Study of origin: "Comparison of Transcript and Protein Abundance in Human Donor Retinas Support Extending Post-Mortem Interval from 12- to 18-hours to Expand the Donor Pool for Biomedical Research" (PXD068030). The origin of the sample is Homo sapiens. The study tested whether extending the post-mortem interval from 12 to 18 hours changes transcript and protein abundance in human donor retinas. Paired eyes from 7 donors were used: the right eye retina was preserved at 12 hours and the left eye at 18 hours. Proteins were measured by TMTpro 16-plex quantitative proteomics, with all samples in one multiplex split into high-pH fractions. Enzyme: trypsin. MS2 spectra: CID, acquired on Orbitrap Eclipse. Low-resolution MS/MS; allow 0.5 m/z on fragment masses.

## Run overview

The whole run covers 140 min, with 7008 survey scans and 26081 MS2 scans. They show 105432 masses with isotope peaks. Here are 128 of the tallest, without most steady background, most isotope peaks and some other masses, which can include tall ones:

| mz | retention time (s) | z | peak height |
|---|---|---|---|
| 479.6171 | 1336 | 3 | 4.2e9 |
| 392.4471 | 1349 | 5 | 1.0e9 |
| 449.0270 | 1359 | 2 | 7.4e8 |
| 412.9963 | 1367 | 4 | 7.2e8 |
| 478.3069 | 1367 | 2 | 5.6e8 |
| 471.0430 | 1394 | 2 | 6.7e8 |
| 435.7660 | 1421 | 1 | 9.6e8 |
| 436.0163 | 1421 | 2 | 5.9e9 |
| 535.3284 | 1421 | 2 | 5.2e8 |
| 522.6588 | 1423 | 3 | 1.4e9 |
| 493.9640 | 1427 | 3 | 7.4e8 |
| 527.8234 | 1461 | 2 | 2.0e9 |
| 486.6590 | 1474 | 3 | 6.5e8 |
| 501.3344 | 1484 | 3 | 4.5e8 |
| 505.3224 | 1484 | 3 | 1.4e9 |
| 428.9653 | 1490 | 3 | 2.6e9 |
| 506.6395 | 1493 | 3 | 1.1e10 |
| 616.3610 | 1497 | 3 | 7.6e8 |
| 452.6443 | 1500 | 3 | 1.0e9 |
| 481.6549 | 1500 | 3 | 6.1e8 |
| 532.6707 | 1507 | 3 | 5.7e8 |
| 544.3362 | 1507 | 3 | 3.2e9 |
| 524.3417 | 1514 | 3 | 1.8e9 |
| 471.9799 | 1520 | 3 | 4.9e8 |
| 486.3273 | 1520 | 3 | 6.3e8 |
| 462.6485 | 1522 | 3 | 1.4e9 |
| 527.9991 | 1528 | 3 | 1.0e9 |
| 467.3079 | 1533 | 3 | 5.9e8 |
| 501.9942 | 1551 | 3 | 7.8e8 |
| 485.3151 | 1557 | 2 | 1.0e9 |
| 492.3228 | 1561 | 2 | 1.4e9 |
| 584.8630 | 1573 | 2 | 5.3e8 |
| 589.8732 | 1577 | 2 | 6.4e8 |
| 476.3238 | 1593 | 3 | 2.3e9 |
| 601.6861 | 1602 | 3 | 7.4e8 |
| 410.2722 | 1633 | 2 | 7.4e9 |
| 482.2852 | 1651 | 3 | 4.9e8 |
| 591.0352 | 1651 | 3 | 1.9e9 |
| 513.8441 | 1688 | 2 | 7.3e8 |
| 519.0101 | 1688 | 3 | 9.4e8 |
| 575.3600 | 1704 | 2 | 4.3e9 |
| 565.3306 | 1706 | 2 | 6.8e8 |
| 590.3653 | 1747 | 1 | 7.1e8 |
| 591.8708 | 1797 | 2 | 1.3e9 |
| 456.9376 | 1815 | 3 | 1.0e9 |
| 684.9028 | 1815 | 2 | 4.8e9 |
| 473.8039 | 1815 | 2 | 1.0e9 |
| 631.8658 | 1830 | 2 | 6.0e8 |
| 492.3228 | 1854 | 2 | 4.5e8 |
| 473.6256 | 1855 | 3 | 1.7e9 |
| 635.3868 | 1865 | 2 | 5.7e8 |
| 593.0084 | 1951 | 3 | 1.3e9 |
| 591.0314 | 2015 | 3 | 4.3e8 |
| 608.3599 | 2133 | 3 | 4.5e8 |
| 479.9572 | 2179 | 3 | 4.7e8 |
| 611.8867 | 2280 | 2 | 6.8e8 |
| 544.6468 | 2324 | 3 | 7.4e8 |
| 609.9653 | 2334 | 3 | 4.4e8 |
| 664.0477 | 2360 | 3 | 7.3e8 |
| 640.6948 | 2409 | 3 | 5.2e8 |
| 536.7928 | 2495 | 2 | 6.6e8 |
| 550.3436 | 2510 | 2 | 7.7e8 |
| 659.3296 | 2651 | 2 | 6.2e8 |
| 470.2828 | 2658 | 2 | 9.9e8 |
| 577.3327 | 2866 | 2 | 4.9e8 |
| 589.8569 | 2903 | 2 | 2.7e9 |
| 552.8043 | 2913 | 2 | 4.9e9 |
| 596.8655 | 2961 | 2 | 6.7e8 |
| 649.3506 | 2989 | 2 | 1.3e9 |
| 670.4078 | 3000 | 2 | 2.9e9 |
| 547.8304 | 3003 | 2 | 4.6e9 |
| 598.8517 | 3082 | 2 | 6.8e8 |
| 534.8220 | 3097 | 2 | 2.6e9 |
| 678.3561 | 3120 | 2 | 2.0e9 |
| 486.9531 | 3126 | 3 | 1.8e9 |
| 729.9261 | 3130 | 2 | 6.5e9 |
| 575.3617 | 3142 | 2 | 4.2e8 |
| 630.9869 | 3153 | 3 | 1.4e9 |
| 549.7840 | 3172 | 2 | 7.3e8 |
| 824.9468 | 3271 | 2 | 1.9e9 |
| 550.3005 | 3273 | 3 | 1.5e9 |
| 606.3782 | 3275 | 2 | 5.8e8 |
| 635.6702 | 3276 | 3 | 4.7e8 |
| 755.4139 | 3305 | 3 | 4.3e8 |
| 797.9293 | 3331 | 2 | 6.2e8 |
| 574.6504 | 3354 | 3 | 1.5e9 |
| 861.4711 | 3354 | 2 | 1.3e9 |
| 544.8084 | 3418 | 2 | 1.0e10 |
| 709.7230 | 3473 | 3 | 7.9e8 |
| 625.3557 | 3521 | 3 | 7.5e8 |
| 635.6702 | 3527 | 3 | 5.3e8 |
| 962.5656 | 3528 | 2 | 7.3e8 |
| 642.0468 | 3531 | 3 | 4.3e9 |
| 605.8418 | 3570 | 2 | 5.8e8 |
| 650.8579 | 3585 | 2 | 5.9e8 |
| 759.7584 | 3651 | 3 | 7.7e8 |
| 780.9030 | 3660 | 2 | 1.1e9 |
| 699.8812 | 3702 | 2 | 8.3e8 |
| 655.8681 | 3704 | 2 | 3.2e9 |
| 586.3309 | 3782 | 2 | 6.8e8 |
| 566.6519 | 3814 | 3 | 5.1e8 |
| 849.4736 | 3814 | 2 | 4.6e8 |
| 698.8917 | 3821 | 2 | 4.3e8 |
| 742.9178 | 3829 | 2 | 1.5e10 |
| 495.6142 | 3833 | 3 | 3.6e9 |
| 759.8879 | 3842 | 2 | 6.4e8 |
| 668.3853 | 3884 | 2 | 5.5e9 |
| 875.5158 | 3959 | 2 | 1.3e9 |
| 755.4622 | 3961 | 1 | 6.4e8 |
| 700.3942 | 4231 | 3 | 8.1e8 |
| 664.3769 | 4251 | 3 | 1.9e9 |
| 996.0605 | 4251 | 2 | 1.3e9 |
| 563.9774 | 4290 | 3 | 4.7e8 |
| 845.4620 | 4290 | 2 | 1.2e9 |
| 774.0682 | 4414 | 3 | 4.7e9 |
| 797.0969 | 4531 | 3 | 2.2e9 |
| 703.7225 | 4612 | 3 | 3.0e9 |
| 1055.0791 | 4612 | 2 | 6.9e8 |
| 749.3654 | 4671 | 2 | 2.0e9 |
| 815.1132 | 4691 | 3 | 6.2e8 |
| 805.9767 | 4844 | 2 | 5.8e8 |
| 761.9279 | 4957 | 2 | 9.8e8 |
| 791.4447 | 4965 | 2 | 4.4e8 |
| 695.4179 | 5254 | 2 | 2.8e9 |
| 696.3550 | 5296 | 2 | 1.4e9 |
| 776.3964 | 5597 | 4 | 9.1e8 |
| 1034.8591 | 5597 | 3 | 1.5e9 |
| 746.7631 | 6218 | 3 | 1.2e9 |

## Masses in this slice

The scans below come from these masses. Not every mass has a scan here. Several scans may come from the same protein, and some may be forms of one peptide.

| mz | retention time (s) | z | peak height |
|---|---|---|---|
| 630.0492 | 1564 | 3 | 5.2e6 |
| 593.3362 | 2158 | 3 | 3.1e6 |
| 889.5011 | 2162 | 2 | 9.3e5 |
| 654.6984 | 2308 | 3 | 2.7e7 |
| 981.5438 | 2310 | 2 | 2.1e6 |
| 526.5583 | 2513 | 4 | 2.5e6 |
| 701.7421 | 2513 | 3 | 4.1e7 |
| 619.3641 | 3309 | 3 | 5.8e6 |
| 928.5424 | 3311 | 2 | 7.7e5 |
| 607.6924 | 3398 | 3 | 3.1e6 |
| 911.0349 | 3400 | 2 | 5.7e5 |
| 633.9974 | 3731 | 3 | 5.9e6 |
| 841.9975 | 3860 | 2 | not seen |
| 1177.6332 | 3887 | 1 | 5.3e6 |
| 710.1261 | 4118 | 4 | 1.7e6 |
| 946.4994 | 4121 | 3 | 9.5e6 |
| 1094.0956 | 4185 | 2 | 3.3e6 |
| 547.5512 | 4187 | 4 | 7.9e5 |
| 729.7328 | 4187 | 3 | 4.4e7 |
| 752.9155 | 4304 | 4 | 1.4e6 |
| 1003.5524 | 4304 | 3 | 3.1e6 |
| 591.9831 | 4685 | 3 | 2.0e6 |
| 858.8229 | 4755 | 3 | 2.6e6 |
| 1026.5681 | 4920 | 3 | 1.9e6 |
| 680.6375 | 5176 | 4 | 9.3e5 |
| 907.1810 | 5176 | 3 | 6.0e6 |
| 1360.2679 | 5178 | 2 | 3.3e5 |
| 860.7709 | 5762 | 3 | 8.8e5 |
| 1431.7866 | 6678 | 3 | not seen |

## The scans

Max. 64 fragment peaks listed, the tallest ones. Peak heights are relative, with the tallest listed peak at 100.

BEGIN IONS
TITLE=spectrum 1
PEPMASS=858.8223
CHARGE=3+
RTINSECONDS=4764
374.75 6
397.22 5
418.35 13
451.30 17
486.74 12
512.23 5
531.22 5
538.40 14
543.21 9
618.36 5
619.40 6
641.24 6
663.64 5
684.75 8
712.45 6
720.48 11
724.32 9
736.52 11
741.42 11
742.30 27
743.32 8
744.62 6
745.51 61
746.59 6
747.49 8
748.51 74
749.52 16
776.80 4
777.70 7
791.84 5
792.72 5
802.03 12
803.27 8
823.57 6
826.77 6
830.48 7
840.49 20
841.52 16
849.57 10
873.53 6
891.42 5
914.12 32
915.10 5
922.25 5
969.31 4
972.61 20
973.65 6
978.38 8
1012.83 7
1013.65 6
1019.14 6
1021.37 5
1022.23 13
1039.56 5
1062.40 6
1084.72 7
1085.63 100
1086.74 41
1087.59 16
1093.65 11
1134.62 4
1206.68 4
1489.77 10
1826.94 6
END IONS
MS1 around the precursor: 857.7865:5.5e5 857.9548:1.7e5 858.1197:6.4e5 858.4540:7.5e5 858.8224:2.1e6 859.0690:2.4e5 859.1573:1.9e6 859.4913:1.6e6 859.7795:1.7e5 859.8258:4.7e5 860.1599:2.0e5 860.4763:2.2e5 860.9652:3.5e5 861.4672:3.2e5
Hits:
#1 (+304.21)-LPETQVLPGEIDETPLSK(+304.21) [almost certain]
What each peak is: 374.75 y4++ | 418.35 b1 | 451.30 y1 | 486.74 b6++ | 538.40 y2 | 684.75 b10++ | 736.52 y11-H2O++ | 741.42 b11++ | 745.51 b4 or y11++ | 748.51 y4 | 749.52 y4 iso1 | 802.03 y12++ | 849.57 y5 | 873.53 b5 | 914.12 b14++ | 972.61 b6 | 973.65 b6 iso1 | 1019.14 b16++ | 1085.63 b7 | 1086.74 b7 iso1 | 1093.65 y7 | 1206.68 y8 | 1489.77 y11 | 1826.94 b14

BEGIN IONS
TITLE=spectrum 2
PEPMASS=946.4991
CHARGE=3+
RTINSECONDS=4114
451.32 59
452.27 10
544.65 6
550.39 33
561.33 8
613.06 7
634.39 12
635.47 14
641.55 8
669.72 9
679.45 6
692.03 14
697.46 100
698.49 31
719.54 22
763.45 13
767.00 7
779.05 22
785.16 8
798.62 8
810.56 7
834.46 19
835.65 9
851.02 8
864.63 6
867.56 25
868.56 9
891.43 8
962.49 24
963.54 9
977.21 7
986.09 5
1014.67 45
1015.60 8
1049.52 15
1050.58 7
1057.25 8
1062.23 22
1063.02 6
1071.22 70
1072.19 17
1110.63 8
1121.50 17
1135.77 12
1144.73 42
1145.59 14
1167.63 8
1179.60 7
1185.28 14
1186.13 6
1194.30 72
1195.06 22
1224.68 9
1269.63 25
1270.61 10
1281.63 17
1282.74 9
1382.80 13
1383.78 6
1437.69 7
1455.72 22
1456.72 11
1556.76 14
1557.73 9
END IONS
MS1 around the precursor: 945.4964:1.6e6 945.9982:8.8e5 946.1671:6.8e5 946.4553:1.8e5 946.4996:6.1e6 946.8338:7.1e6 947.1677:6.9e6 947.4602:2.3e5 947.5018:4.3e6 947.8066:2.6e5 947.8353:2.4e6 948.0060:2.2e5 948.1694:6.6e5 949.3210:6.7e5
Hits:
#1 (+304.21)-TEVEAGASGYSVTGGGDQGIFVK(+304.21) [almost certain]
What each peak is: 451.32 y1 | 452.27 y1 iso1 | 550.39 y2 | 613.06 y9++ | 634.39 b3 | 635.47 b10++ | 641.55 y10++ | 679.45 y3-H2O | 692.03 y11++ | 697.46 y3 | 698.49 y3 iso1 | 719.54 b12-H2O++ | 763.45 b4 | 779.05 b13++ | 785.16 y13++ | 798.62 b14-H2O++ | 810.56 y4 | 834.46 b5 | 835.65 b5 iso1 | 864.63 b16++ | 867.56 y5 | 868.56 y5 iso1 | 891.43 b6 | 962.49 b7 | 963.54 b7 iso1 | 977.21 b18-H2O++ | 986.09 b18++ | 1014.67 b19++ | 1049.52 b8 | 1050.58 b8 iso1 | 1062.23 b20-H2O++ | 1071.22 b20++ | 1110.63 y7 | 1135.77 b21-H2O++ | 1144.73 b21++ | 1167.63 y8 | 1185.28 b22-H2O++ | 1194.30 b22++ | 1224.68 y9 | 1269.63 b10 | 1270.61 b10 iso1 | 1281.63 y10 | 1282.74 y10 iso1 | 1382.80 y11 | 1383.78 y11 iso1 | 1437.69 b12-H2O | 1455.72 b12 | 1456.72 b12 iso1 | 1556.76 b13 | 1557.73 b13 iso1

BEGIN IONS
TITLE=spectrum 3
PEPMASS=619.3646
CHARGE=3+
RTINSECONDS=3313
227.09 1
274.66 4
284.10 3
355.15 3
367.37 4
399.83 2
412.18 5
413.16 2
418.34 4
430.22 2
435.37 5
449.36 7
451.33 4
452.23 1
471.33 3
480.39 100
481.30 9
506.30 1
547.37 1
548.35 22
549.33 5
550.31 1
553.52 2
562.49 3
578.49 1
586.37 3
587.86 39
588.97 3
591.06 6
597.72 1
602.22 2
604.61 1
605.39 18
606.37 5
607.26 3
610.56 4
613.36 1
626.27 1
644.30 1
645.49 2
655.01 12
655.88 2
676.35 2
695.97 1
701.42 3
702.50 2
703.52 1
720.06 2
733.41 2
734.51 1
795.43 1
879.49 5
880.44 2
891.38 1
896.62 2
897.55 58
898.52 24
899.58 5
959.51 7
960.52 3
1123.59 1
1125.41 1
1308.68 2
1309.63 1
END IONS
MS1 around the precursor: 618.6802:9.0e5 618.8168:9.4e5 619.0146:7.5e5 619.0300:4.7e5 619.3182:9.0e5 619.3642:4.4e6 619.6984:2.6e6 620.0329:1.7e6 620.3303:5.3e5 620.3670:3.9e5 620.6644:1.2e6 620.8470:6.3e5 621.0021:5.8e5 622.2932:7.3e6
Hits:
#1 (+304.21)-LPEGPVPEGAGPK(+304.21) [almost certain]
What each peak is: 274.66 y2++ | 367.37 y5++ | 418.34 b1 | 449.36 b6++ | 451.33 y1 | 452.23 y1 iso1 | 471.33 y7-H2O++ | 480.39 y7++ | 548.35 y2 | 549.33 y2 iso1 | 562.49 b8++ | 591.06 b9++ | 605.39 y3 | 606.37 y3 iso1 | 655.01 b11++ | 676.35 y4 | 701.42 b4 | 702.50 b4 iso1 | 720.06 y12++ | 879.49 b6-H2O | 880.44 b6-H2O iso1 | 897.55 b6 | 898.52 b6 iso1 | 959.51 y7 | 960.52 y7 iso1 | 1123.59 b8 | 1308.68 b11 | 1309.63 b11 iso1

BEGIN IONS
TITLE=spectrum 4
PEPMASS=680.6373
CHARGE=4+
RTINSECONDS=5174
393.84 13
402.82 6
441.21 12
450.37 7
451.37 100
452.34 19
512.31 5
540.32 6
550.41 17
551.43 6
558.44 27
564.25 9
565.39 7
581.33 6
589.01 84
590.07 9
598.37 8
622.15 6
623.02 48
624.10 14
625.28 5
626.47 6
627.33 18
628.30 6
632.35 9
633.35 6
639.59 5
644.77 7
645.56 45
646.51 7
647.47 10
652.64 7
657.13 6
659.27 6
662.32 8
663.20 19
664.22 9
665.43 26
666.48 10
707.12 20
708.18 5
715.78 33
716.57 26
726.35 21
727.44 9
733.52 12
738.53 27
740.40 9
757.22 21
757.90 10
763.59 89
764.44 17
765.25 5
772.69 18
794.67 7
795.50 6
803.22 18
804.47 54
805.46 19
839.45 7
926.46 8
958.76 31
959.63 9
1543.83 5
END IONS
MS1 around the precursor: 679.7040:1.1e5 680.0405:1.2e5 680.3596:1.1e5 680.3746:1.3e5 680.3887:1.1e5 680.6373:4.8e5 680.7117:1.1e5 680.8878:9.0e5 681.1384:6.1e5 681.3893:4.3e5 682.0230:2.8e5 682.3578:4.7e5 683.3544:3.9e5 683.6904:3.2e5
Hits:
#1 (+304.21)-VEVTAPDVEVSLPSVEVDVK(+304.21) [almost certain]
What each peak is: 451.37 y1 | 452.34 y1 iso1 | 540.32 y7++ | 550.41 y2 | 551.43 y2 iso1 | 558.44 b8++ | 589.01 y8++ | 623.02 b9++ | 632.35 b3 | 645.56 y9++ | 647.47 y3-H2O | 665.43 y3 | 666.48 y3 iso1 | 707.12 b11-H2O++ | 715.78 b11++ | 733.52 b4 | 738.53 y11++ | 763.59 b12-H2O++ | 764.44 y4 | 765.25 y4 iso1 | 772.69 b12++ | 803.22 y12++ | 804.47 b5 | 805.46 b5 iso1 | 958.76 y15++ | 1543.83 b12

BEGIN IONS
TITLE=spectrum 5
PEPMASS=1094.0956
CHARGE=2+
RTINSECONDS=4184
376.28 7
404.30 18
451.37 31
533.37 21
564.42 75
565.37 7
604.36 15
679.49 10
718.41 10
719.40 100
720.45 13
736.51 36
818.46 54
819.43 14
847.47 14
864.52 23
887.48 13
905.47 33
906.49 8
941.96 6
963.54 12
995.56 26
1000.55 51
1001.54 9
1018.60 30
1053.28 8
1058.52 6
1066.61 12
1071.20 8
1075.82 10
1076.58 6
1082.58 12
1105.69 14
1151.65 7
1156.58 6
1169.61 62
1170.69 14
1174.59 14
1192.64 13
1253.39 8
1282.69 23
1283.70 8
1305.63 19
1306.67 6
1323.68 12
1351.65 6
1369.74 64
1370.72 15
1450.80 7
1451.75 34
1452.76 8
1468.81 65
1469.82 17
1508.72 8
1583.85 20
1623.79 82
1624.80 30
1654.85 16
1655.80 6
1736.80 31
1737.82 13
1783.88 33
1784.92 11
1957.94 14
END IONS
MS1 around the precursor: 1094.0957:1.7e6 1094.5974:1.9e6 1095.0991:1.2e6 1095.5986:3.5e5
Hits:
#1 (+304.21)-VEADVSLSSMQGDLK(+304.21) [almost certain]
What each peak is: 376.28 a1 | 404.30 b1 | 451.37 y1 | 533.37 b2 | 564.42 y2 | 565.37 y2 iso1 | 604.36 b3 | 679.49 y3 | 718.41 y4-H2O | 719.40 b4 | 720.45 b4 iso1 | 736.51 y4 | 818.46 b5 | 819.43 b5 iso1 | 847.47 y5-NH3 | 864.52 y5 | 887.48 b6-H2O | 905.47 b6 | 906.49 b6 iso1 | 995.56 y6 | 1000.55 b7-H2O | 1001.54 b7-H2O iso1 | 1018.60 b7 | 1082.58 y7 | 1105.69 b8 | 1151.65 y8-H2O | 1169.61 y8 | 1170.69 y8 iso1 | 1174.59 b9-H2O | 1192.64 b9 | 1282.69 y9 | 1283.70 y9 iso1 | 1305.63 b10-H2O | 1323.68 b10 | 1351.65 y10-H2O | 1369.74 y10 | 1370.72 y10 iso1 | 1450.80 y11-H2O | 1451.75 b11 | 1452.76 b11 iso1 | 1468.81 y11 | 1469.82 y11 iso1 | 1508.72 b12 | 1583.85 y12 | 1623.79 b13 | 1624.80 b13 iso1 | 1654.85 y13 | 1655.80 y13 iso1 | 1736.80 b14 | 1737.82 b14 iso1 | 1783.88 y14 | 1784.92 y14 iso1

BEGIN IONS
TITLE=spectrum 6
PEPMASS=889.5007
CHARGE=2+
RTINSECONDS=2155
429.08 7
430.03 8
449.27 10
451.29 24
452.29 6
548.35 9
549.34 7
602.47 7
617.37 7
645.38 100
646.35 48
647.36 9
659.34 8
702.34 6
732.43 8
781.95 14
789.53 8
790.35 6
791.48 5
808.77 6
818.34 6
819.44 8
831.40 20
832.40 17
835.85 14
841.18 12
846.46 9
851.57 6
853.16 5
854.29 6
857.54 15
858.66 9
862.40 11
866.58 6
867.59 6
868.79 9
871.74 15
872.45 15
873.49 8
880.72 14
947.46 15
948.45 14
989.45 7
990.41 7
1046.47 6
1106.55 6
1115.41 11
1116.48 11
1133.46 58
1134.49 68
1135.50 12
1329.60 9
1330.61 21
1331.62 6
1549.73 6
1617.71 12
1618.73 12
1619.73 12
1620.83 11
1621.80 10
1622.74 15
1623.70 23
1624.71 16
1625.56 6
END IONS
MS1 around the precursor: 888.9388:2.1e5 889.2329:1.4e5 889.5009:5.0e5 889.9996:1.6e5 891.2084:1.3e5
Hits:
#1 (+304.21)-GSPVGEGTGSPPK(+304.21) [almost certain]
What each peak is: 449.27 b2 | 451.29 y1 | 452.29 y1 iso1 | 548.35 y2 | 617.37 a4 | 645.38 y3 or b4 | 702.34 b5 | 732.43 y4 | 789.53 y5 | 831.40 b6 | 872.45 y6-H2O | 880.72 precursor-H2O++ | 947.46 y7 | 989.45 b8 | 1046.47 b9 | 1116.48 y9-NH3 or b10-NH3 | 1133.46 y9 or b10 | 1329.60 y11

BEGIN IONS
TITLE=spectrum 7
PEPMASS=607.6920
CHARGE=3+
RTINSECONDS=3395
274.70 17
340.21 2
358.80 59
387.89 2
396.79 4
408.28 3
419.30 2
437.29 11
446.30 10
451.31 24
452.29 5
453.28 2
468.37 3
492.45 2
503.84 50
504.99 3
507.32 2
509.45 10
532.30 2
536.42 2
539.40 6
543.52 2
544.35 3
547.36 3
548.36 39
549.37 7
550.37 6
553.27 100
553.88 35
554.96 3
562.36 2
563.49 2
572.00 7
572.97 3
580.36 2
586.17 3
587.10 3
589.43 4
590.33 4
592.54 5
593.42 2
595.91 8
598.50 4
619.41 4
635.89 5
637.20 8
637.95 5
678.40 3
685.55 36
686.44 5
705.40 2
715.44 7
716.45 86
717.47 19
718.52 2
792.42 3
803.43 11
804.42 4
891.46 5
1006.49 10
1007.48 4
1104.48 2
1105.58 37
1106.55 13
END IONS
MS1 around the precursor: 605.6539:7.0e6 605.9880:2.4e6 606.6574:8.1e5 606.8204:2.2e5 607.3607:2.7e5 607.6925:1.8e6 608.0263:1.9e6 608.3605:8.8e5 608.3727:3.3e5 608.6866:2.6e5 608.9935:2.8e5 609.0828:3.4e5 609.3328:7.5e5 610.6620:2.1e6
Hits:
#1 (+304.21)-SIEASVDVPAPK(+304.21) [almost certain]
What each peak is: 274.70 y2++ | 358.80 y4++ | 408.28 y5++ | 437.29 b6-H2O++ | 446.30 b6++ | 451.31 y1 | 452.29 y1 iso1 | 503.84 b7++ | 548.36 y2 | 549.37 y2 iso1 | 553.27 b8++ | 619.41 y3 | 637.20 b10++ | 685.55 b11++ | 705.40 b4 | 715.44 y11++ | 716.45 y4 | 717.47 y4 iso1 | 792.42 b5 | 891.46 b6 | 1006.49 b7 | 1007.48 b7 iso1 | 1105.58 b8 | 1106.55 b8 iso1

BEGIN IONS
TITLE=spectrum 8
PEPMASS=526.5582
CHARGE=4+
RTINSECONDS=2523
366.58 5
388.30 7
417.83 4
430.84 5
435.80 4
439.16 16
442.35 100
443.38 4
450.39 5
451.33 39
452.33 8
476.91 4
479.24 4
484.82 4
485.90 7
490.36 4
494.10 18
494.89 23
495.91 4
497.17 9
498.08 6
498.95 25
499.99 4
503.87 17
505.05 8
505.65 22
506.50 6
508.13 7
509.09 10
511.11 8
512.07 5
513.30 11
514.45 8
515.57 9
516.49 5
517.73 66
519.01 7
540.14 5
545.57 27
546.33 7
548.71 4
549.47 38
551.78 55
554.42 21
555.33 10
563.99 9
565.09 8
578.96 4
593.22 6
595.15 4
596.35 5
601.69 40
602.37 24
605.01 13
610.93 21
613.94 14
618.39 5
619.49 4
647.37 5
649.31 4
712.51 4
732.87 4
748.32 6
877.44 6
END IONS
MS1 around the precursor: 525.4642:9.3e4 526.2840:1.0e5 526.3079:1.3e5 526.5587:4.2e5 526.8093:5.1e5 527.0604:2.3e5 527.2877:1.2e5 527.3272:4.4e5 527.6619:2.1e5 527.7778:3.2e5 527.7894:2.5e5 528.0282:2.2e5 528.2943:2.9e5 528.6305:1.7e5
Hits:
#1 (+304.21)-VDDNEETIK(+304.21)K(+304.21) [almost certain]
What each peak is: 439.16 b5++ | 442.35 y2++ | 451.33 y1 | 452.33 y1 iso1 | 494.89 b6-H2O++ | 498.95 y3++ | 503.87 b6++ | 549.47 y4++ | 554.42 b7++ | 601.69 b8-H2O++ | 605.01 y5-H2O++ | 610.93 b8++ | 613.94 y5++ | 748.32 b4 | 877.44 b5

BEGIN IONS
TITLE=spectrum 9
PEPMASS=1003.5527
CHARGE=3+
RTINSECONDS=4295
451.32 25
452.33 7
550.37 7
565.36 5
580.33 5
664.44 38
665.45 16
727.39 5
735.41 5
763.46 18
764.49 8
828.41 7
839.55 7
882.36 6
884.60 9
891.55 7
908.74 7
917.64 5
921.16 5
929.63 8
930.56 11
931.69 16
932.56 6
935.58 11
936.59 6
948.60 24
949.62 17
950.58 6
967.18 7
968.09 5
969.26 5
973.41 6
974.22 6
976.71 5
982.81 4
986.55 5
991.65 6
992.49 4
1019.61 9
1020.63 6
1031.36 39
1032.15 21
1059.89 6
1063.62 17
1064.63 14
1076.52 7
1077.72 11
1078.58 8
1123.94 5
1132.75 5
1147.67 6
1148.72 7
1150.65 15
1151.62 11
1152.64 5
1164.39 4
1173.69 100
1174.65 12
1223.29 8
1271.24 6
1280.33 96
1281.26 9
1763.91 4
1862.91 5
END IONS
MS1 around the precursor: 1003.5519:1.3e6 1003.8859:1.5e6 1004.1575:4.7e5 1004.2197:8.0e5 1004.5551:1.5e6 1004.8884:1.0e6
Hits:
#1 (+304.21)-TTDLSIQSPSADLEVQAGQVNVK(+304.21) [almost certain]
What each peak is: 451.32 y1 | 452.33 y1 iso1 | 550.37 y2 | 664.44 y3 | 665.45 y3 iso1 | 735.41 b4 | 763.46 y4 | 764.49 y4 iso1 | 891.55 y5 | 921.16 y15-H2O++ | 931.69 b15++ | 935.58 b6 | 936.59 b6 iso1 | 948.60 y6 | 949.62 y6 iso1 | 973.41 y16++ | 986.55 b16-H2O++ | 1019.61 y7 | 1020.63 y7 iso1 | 1031.36 b17++ | 1063.62 b7 | 1064.63 b7 iso1 | 1147.67 y8 | 1150.65 b8 | 1151.62 b8 iso1

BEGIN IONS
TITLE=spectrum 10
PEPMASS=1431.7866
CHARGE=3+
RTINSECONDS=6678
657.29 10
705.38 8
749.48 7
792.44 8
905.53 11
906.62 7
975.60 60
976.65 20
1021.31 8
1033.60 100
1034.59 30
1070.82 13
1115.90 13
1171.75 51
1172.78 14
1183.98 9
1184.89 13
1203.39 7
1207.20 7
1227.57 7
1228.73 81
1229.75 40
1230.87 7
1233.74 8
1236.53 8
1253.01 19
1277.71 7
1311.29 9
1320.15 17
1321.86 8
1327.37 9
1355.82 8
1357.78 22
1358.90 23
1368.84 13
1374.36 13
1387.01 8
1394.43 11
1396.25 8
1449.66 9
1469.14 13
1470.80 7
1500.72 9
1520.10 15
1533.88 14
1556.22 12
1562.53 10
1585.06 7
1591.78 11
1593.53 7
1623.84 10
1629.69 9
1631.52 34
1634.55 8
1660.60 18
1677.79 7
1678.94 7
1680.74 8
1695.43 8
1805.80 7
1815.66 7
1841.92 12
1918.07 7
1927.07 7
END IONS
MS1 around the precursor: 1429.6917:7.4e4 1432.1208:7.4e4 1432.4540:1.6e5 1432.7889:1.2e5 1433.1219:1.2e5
Hits:
#1 (+304.21)-ATDLSIQPPSADLEVQAVQVDVELLEGPVPEGAGLK(+304.21) [highly likely]
What each peak is: 705.38 b4 | 749.48 y5 | 792.44 b5 | 905.53 b6 | 975.60 y7 | 976.65 y7 iso1 | 1021.31 b17++ | 1033.60 b7 | 1034.59 b7 iso1 | 1070.82 b18++ | 1171.75 y9 | 1172.78 y9 iso1 | 1183.98 b20++ | 1227.57 b9 | 1228.73 y10 | 1229.75 y10 iso1 | 1355.82 b23++ | 1357.78 y11 | 1358.90 y11 iso1 | 1368.84 b11-NH3 | 1469.14 b25++ | 1470.80 y12 | 1500.72 b12 | 1533.88 y27++ | 1841.92 b15 | 1927.07 y16

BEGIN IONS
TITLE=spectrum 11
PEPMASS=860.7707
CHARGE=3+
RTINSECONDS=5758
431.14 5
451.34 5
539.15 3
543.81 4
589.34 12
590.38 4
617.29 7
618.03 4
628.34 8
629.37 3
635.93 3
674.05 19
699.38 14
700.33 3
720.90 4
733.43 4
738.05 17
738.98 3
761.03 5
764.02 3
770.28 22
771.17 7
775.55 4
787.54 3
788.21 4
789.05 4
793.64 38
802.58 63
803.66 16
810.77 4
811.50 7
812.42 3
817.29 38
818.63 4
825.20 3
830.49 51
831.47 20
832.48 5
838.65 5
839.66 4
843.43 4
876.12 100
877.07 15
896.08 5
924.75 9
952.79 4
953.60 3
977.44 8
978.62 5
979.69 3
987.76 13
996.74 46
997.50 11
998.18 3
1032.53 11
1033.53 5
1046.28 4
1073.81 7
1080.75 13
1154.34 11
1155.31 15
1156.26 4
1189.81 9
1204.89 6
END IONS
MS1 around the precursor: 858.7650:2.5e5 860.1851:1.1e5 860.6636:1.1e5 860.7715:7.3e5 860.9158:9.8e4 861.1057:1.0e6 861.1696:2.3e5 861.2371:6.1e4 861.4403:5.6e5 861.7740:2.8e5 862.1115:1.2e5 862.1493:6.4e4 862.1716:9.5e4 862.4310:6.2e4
Hits:
#1 (+304.21)-TLEEGHDFIQEFPGSPAFAAL [almost certain]
What each peak is: 589.34 y6 | 590.38 y6 iso1 | 674.05 b9++ | 733.43 y8 | 738.05 b10++ | 793.64 b11-H2O++ | 802.58 b11++ | 830.49 y9 | 831.47 y9 iso1 | 876.12 b12++ | 924.75 b13++ | 977.44 y10 | 978.62 y10 iso1 | 987.76 b15-H2O++ | 996.74 b15++ | 1080.75 b17++ | 1154.34 b18++ | 1189.81 b19++

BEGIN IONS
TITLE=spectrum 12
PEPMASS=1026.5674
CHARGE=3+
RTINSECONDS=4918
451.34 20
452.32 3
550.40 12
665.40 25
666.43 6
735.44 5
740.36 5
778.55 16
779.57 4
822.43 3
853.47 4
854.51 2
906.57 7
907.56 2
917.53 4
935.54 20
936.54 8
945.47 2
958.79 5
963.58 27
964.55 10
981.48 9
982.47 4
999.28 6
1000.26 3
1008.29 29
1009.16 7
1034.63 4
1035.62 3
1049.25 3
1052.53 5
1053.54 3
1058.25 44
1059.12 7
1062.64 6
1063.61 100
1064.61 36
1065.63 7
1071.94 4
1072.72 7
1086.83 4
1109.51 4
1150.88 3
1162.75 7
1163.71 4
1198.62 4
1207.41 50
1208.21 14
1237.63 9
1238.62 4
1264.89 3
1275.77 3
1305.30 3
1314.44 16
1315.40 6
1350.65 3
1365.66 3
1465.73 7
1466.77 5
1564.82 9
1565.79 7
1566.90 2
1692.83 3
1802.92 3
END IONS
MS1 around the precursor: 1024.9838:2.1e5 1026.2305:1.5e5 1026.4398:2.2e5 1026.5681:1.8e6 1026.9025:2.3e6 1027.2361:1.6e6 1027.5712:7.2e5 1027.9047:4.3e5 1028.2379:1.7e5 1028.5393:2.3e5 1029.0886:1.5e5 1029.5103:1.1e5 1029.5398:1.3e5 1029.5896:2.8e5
Hits:
#1 (+304.21)-TTDLSIQPPSTDLELQAGQLDVK(+304.21) [almost certain]
What each peak is: 451.34 y1 | 452.32 y1 iso1 | 550.40 y2 | 665.40 y3 | 666.43 y3 iso1 | 735.44 b4 | 778.55 y4 | 779.57 y4 iso1 | 822.43 b5 | 906.57 y5 | 917.53 b6-H2O | 935.54 b6 | 936.54 b6 iso1 | 963.58 y6 | 964.55 y6 iso1 | 1008.29 y16++ | 1034.63 y7 | 1049.25 b17-H2O++ | 1058.25 b17++ | 1063.61 b7 | 1064.61 b7 iso1 | 1086.83 b18++ | 1162.75 y8 | 1163.71 y8 iso1 | 1207.41 b20++ | 1264.89 b21++ | 1275.77 y9 | 1305.30 b22-H2O++ | 1314.44 b22++ | 1802.92 b14

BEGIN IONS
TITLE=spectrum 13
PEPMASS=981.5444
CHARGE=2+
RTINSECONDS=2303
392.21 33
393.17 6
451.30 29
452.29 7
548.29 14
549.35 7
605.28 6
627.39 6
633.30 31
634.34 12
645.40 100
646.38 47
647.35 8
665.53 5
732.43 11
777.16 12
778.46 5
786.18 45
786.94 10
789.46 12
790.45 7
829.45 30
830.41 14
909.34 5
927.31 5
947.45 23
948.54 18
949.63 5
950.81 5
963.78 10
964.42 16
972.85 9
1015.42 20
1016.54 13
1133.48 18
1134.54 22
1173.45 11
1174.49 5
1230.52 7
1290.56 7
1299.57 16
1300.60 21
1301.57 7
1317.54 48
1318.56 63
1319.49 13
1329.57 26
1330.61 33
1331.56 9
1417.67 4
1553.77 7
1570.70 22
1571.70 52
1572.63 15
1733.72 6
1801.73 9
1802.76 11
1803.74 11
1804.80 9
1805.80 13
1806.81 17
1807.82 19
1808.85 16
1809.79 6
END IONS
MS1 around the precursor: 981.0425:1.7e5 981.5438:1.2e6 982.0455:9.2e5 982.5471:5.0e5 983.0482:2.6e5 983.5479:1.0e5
Compared with scan 6, the neutral mass is about 184.09 Da heavier. Shared peaks include scan 6's y1, y2, y4, y5, y7 and y11. Moved by the same mass: scan 6's b2 to 633.30 (b4 here), b6 to 1015.42 (b8 here), b8 to 1173.45 (b10 here), b9 to 1230.52 (b11 here).
Hits:
#1 (+304.21)-SPGSPVGEGTGSPPK(+304.21) [almost certain]
What each peak is: 392.21 b1 | 393.17 b1 iso1 | 451.30 y1 | 452.29 y1 iso1 | 548.29 y2 | 605.28 a4 | 627.39 y3-H2O | 633.30 b4 | 634.34 b4 iso1 | 645.40 y3 | 646.38 y3 iso1 | 665.53 y11++ | 732.43 y4 | 786.18 y14++ | 789.46 y5 | 790.45 y5 iso1 | 829.45 b6 | 830.41 b6 iso1 | 947.45 y7 | 948.54 y7 iso1 | 1015.42 b8 | 1016.54 b8 iso1 | 1133.48 y9 | 1173.45 b10 | 1174.49 b10 iso1 | 1230.52 b11 | 1299.57 b12-H2O | 1317.54 b12 | 1329.57 y11 | 1553.77 y14-NH3 | 1570.70 y14

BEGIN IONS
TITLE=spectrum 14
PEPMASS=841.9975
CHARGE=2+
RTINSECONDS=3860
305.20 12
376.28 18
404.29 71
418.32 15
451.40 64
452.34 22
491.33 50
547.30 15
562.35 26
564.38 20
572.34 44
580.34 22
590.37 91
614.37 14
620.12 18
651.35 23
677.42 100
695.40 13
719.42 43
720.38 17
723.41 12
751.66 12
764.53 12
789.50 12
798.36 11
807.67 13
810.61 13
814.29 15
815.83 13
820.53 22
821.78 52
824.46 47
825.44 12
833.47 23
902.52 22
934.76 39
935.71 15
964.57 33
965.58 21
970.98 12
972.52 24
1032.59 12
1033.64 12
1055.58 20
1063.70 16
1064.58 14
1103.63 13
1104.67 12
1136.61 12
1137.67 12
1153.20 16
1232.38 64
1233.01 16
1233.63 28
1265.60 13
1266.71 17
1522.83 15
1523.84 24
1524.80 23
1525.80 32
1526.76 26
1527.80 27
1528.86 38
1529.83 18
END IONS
Hits:
#1 (+304.21)-LEGDLSLAEK(+304.21) [almost certain]
What each peak is: 418.32 b1 | 451.40 y1 | 452.34 y1 iso1 | 547.30 b2 | 562.35 y2-H2O | 580.34 y2 | 651.35 y3 | 719.42 b4 | 720.38 b4 iso1 | 764.53 y4 | 814.29 b5-H2O | 964.57 y6 | 965.58 y6 iso1 | 1032.59 b7 | 1103.63 b8 | 1136.61 y8 | 1265.60 y9

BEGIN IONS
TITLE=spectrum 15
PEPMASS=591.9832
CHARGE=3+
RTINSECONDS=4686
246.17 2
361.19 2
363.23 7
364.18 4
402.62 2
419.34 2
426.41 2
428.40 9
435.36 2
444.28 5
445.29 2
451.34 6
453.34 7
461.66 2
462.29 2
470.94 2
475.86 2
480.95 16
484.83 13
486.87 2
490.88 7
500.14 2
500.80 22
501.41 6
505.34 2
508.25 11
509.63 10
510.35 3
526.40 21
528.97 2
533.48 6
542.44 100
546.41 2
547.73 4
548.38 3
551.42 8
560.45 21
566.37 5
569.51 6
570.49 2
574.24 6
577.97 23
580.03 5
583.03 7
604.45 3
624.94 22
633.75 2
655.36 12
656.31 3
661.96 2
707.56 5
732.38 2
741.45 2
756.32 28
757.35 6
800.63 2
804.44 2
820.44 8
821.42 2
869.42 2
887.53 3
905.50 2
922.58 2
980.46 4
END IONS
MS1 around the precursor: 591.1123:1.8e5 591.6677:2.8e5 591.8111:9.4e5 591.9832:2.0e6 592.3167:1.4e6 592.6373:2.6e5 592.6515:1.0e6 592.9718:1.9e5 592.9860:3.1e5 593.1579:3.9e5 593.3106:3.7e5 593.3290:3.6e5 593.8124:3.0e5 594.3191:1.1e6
Hits:
#1 (+304.21)-LQEETITFFDAR [highly likely]
What each peak is: 246.17 y2 | 361.19 y3 | 500.80 b6-H2O++ | 508.25 y4 | 509.63 b6++ | 546.41 b2 | 560.45 b7++ | 624.94 b8-H2O++ | 655.36 y5 | 656.31 y5 iso1 | 707.56 b9++ | 756.32 y6 | 757.35 y6 iso1 | 869.42 y7 | 887.53 b5-H2O | 905.50 b5

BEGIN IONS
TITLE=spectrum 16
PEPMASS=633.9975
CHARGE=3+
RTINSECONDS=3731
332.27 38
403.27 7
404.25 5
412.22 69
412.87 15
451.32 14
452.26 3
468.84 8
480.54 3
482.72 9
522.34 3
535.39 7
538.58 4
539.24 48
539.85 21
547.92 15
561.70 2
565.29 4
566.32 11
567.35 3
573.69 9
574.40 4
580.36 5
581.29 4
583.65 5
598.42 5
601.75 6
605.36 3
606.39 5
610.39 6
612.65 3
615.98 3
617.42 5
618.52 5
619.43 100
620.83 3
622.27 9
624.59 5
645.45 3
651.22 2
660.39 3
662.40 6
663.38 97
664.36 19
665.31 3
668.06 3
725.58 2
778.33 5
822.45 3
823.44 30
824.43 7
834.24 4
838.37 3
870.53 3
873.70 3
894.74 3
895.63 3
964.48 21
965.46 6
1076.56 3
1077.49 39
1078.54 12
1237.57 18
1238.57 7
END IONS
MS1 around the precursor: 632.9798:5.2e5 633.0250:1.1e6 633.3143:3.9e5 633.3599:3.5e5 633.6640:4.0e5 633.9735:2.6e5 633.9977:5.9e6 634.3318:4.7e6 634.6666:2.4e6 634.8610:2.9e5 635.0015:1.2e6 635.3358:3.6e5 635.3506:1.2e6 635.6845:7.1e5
Hits:
#1 (+304.21)-VSDGDWIC(+57.02)PDK(+304.21) [almost certain]
What each peak is: 332.27 y3++ or b4++ | 412.22 y4++ | 451.32 y1 | 452.26 y1 iso1 | 468.84 y5++ | 482.72 b6++ | 539.24 b7++ | 561.70 y6++ | 566.32 y2 | 567.35 y2 iso1 | 606.39 b3 | 619.43 y7++ or b8++ | 663.38 y3 or b4 | 778.33 b5 | 823.44 y4 | 824.43 y4 iso1 | 964.48 b6 | 965.46 b6 iso1 | 1077.49 b7 | 1078.54 b7 iso1 | 1237.57 y7 or b8

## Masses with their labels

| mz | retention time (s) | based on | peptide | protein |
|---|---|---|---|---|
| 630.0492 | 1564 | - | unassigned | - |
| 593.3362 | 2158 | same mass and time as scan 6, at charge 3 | (+304.21)-GSPVGEGTGSPPK(+304.21) | ADD1 |
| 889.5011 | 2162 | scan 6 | (+304.21)-GSPVGEGTGSPPK(+304.21) | ADD1 |
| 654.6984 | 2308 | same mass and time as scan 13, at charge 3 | (+304.21)-SPGSPVGEGTGSPPK(+304.21) | ADD1 |
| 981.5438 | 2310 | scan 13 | (+304.21)-SPGSPVGEGTGSPPK(+304.21) | ADD1 |
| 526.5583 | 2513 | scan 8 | (+304.21)-VDDNEETIK(+304.21)K(+304.21) | AK1 |
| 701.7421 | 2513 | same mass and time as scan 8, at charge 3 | (+304.21)-VDDNEETIK(+304.21)K(+304.21) | AK1 |
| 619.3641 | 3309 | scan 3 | (+304.21)-LPEGPVPEGAGPK(+304.21) | AHNAK2 |
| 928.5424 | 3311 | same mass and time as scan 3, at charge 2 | (+304.21)-LPEGPVPEGAGPK(+304.21) | AHNAK2 |
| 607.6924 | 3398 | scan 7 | (+304.21)-SIEASVDVPAPK(+304.21) | AHNAK2 |
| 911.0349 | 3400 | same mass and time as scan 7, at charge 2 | (+304.21)-SIEASVDVPAPK(+304.21) | AHNAK2 |
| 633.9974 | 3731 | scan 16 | (+304.21)-VSDGDWIC(+57.02)PDK(+304.21) | ZRANB2 |
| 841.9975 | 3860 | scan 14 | (+304.21)-LEGDLSLAEK(+304.21) | AHNAK2 |
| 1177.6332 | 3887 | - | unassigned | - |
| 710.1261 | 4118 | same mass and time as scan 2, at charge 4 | (+304.21)-TEVEAGASGYSVTGGGDQGIFVK(+304.21) | AHNAK2 |
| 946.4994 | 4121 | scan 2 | (+304.21)-TEVEAGASGYSVTGGGDQGIFVK(+304.21) | AHNAK2 |
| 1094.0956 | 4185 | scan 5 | (+304.21)-VEADVSLSSMQGDLK(+304.21) | AHNAK2 |
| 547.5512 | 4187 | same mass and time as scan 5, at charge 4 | (+304.21)-VEADVSLSSMQGDLK(+304.21) | AHNAK2 |
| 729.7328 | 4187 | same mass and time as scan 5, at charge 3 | (+304.21)-VEADVSLSSMQGDLK(+304.21) | AHNAK2 |
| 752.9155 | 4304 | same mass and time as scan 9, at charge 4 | (+304.21)-TTDLSIQSPSADLEVQAGQVNVK(+304.21) | AHNAK2 |
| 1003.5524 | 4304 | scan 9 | (+304.21)-TTDLSIQSPSADLEVQAGQVNVK(+304.21) | AHNAK2 |
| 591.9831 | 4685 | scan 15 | (+304.21)-LQEETITFFDAR | AHNAK2 |
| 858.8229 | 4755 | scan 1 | (+304.21)-LPETQVLPGEIDETPLSK(+304.21) | AHNAK2 |
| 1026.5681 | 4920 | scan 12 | (+304.21)-TTDLSIQPPSTDLELQAGQLDVK(+304.21) | AHNAK2 |
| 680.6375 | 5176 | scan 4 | (+304.21)-VEVTAPDVEVSLPSVEVDVK(+304.21) | AHNAK2 |
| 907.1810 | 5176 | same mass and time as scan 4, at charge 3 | (+304.21)-VEVTAPDVEVSLPSVEVDVK(+304.21) | AHNAK2 |
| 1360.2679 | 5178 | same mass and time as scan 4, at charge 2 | (+304.21)-VEVTAPDVEVSLPSVEVDVK(+304.21) | AHNAK2 |
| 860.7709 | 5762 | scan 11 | (+304.21)-TLEEGHDFIQEFPGSPAFAAL | NUBP2 |
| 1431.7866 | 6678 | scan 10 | (+304.21)-ATDLSIQPPSADLEVQAVQVDVELLEGPVPEGAGLK(+304.21) | AHNAK2 |

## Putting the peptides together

- Scans 1, 2, 3, 4, 5, 7, 9, 10, 12, 14 and 15: 11 peptides of Protein AHNAK2 (AHNAK2, Q8IVF2). These scans cover residues 117-139, 863-877, 901-913, 1373-1395, 1703-1725, 2006-2017, 2270-2289, 3455-3464, 3518-3553, 5315-5332 and 5726-5737 of its 5795 residues.
- Scans 6 and 13: 2 peptides of Alpha-adducin (ADD1, P35611). These scans cover residues 355-369 of its 737 residues.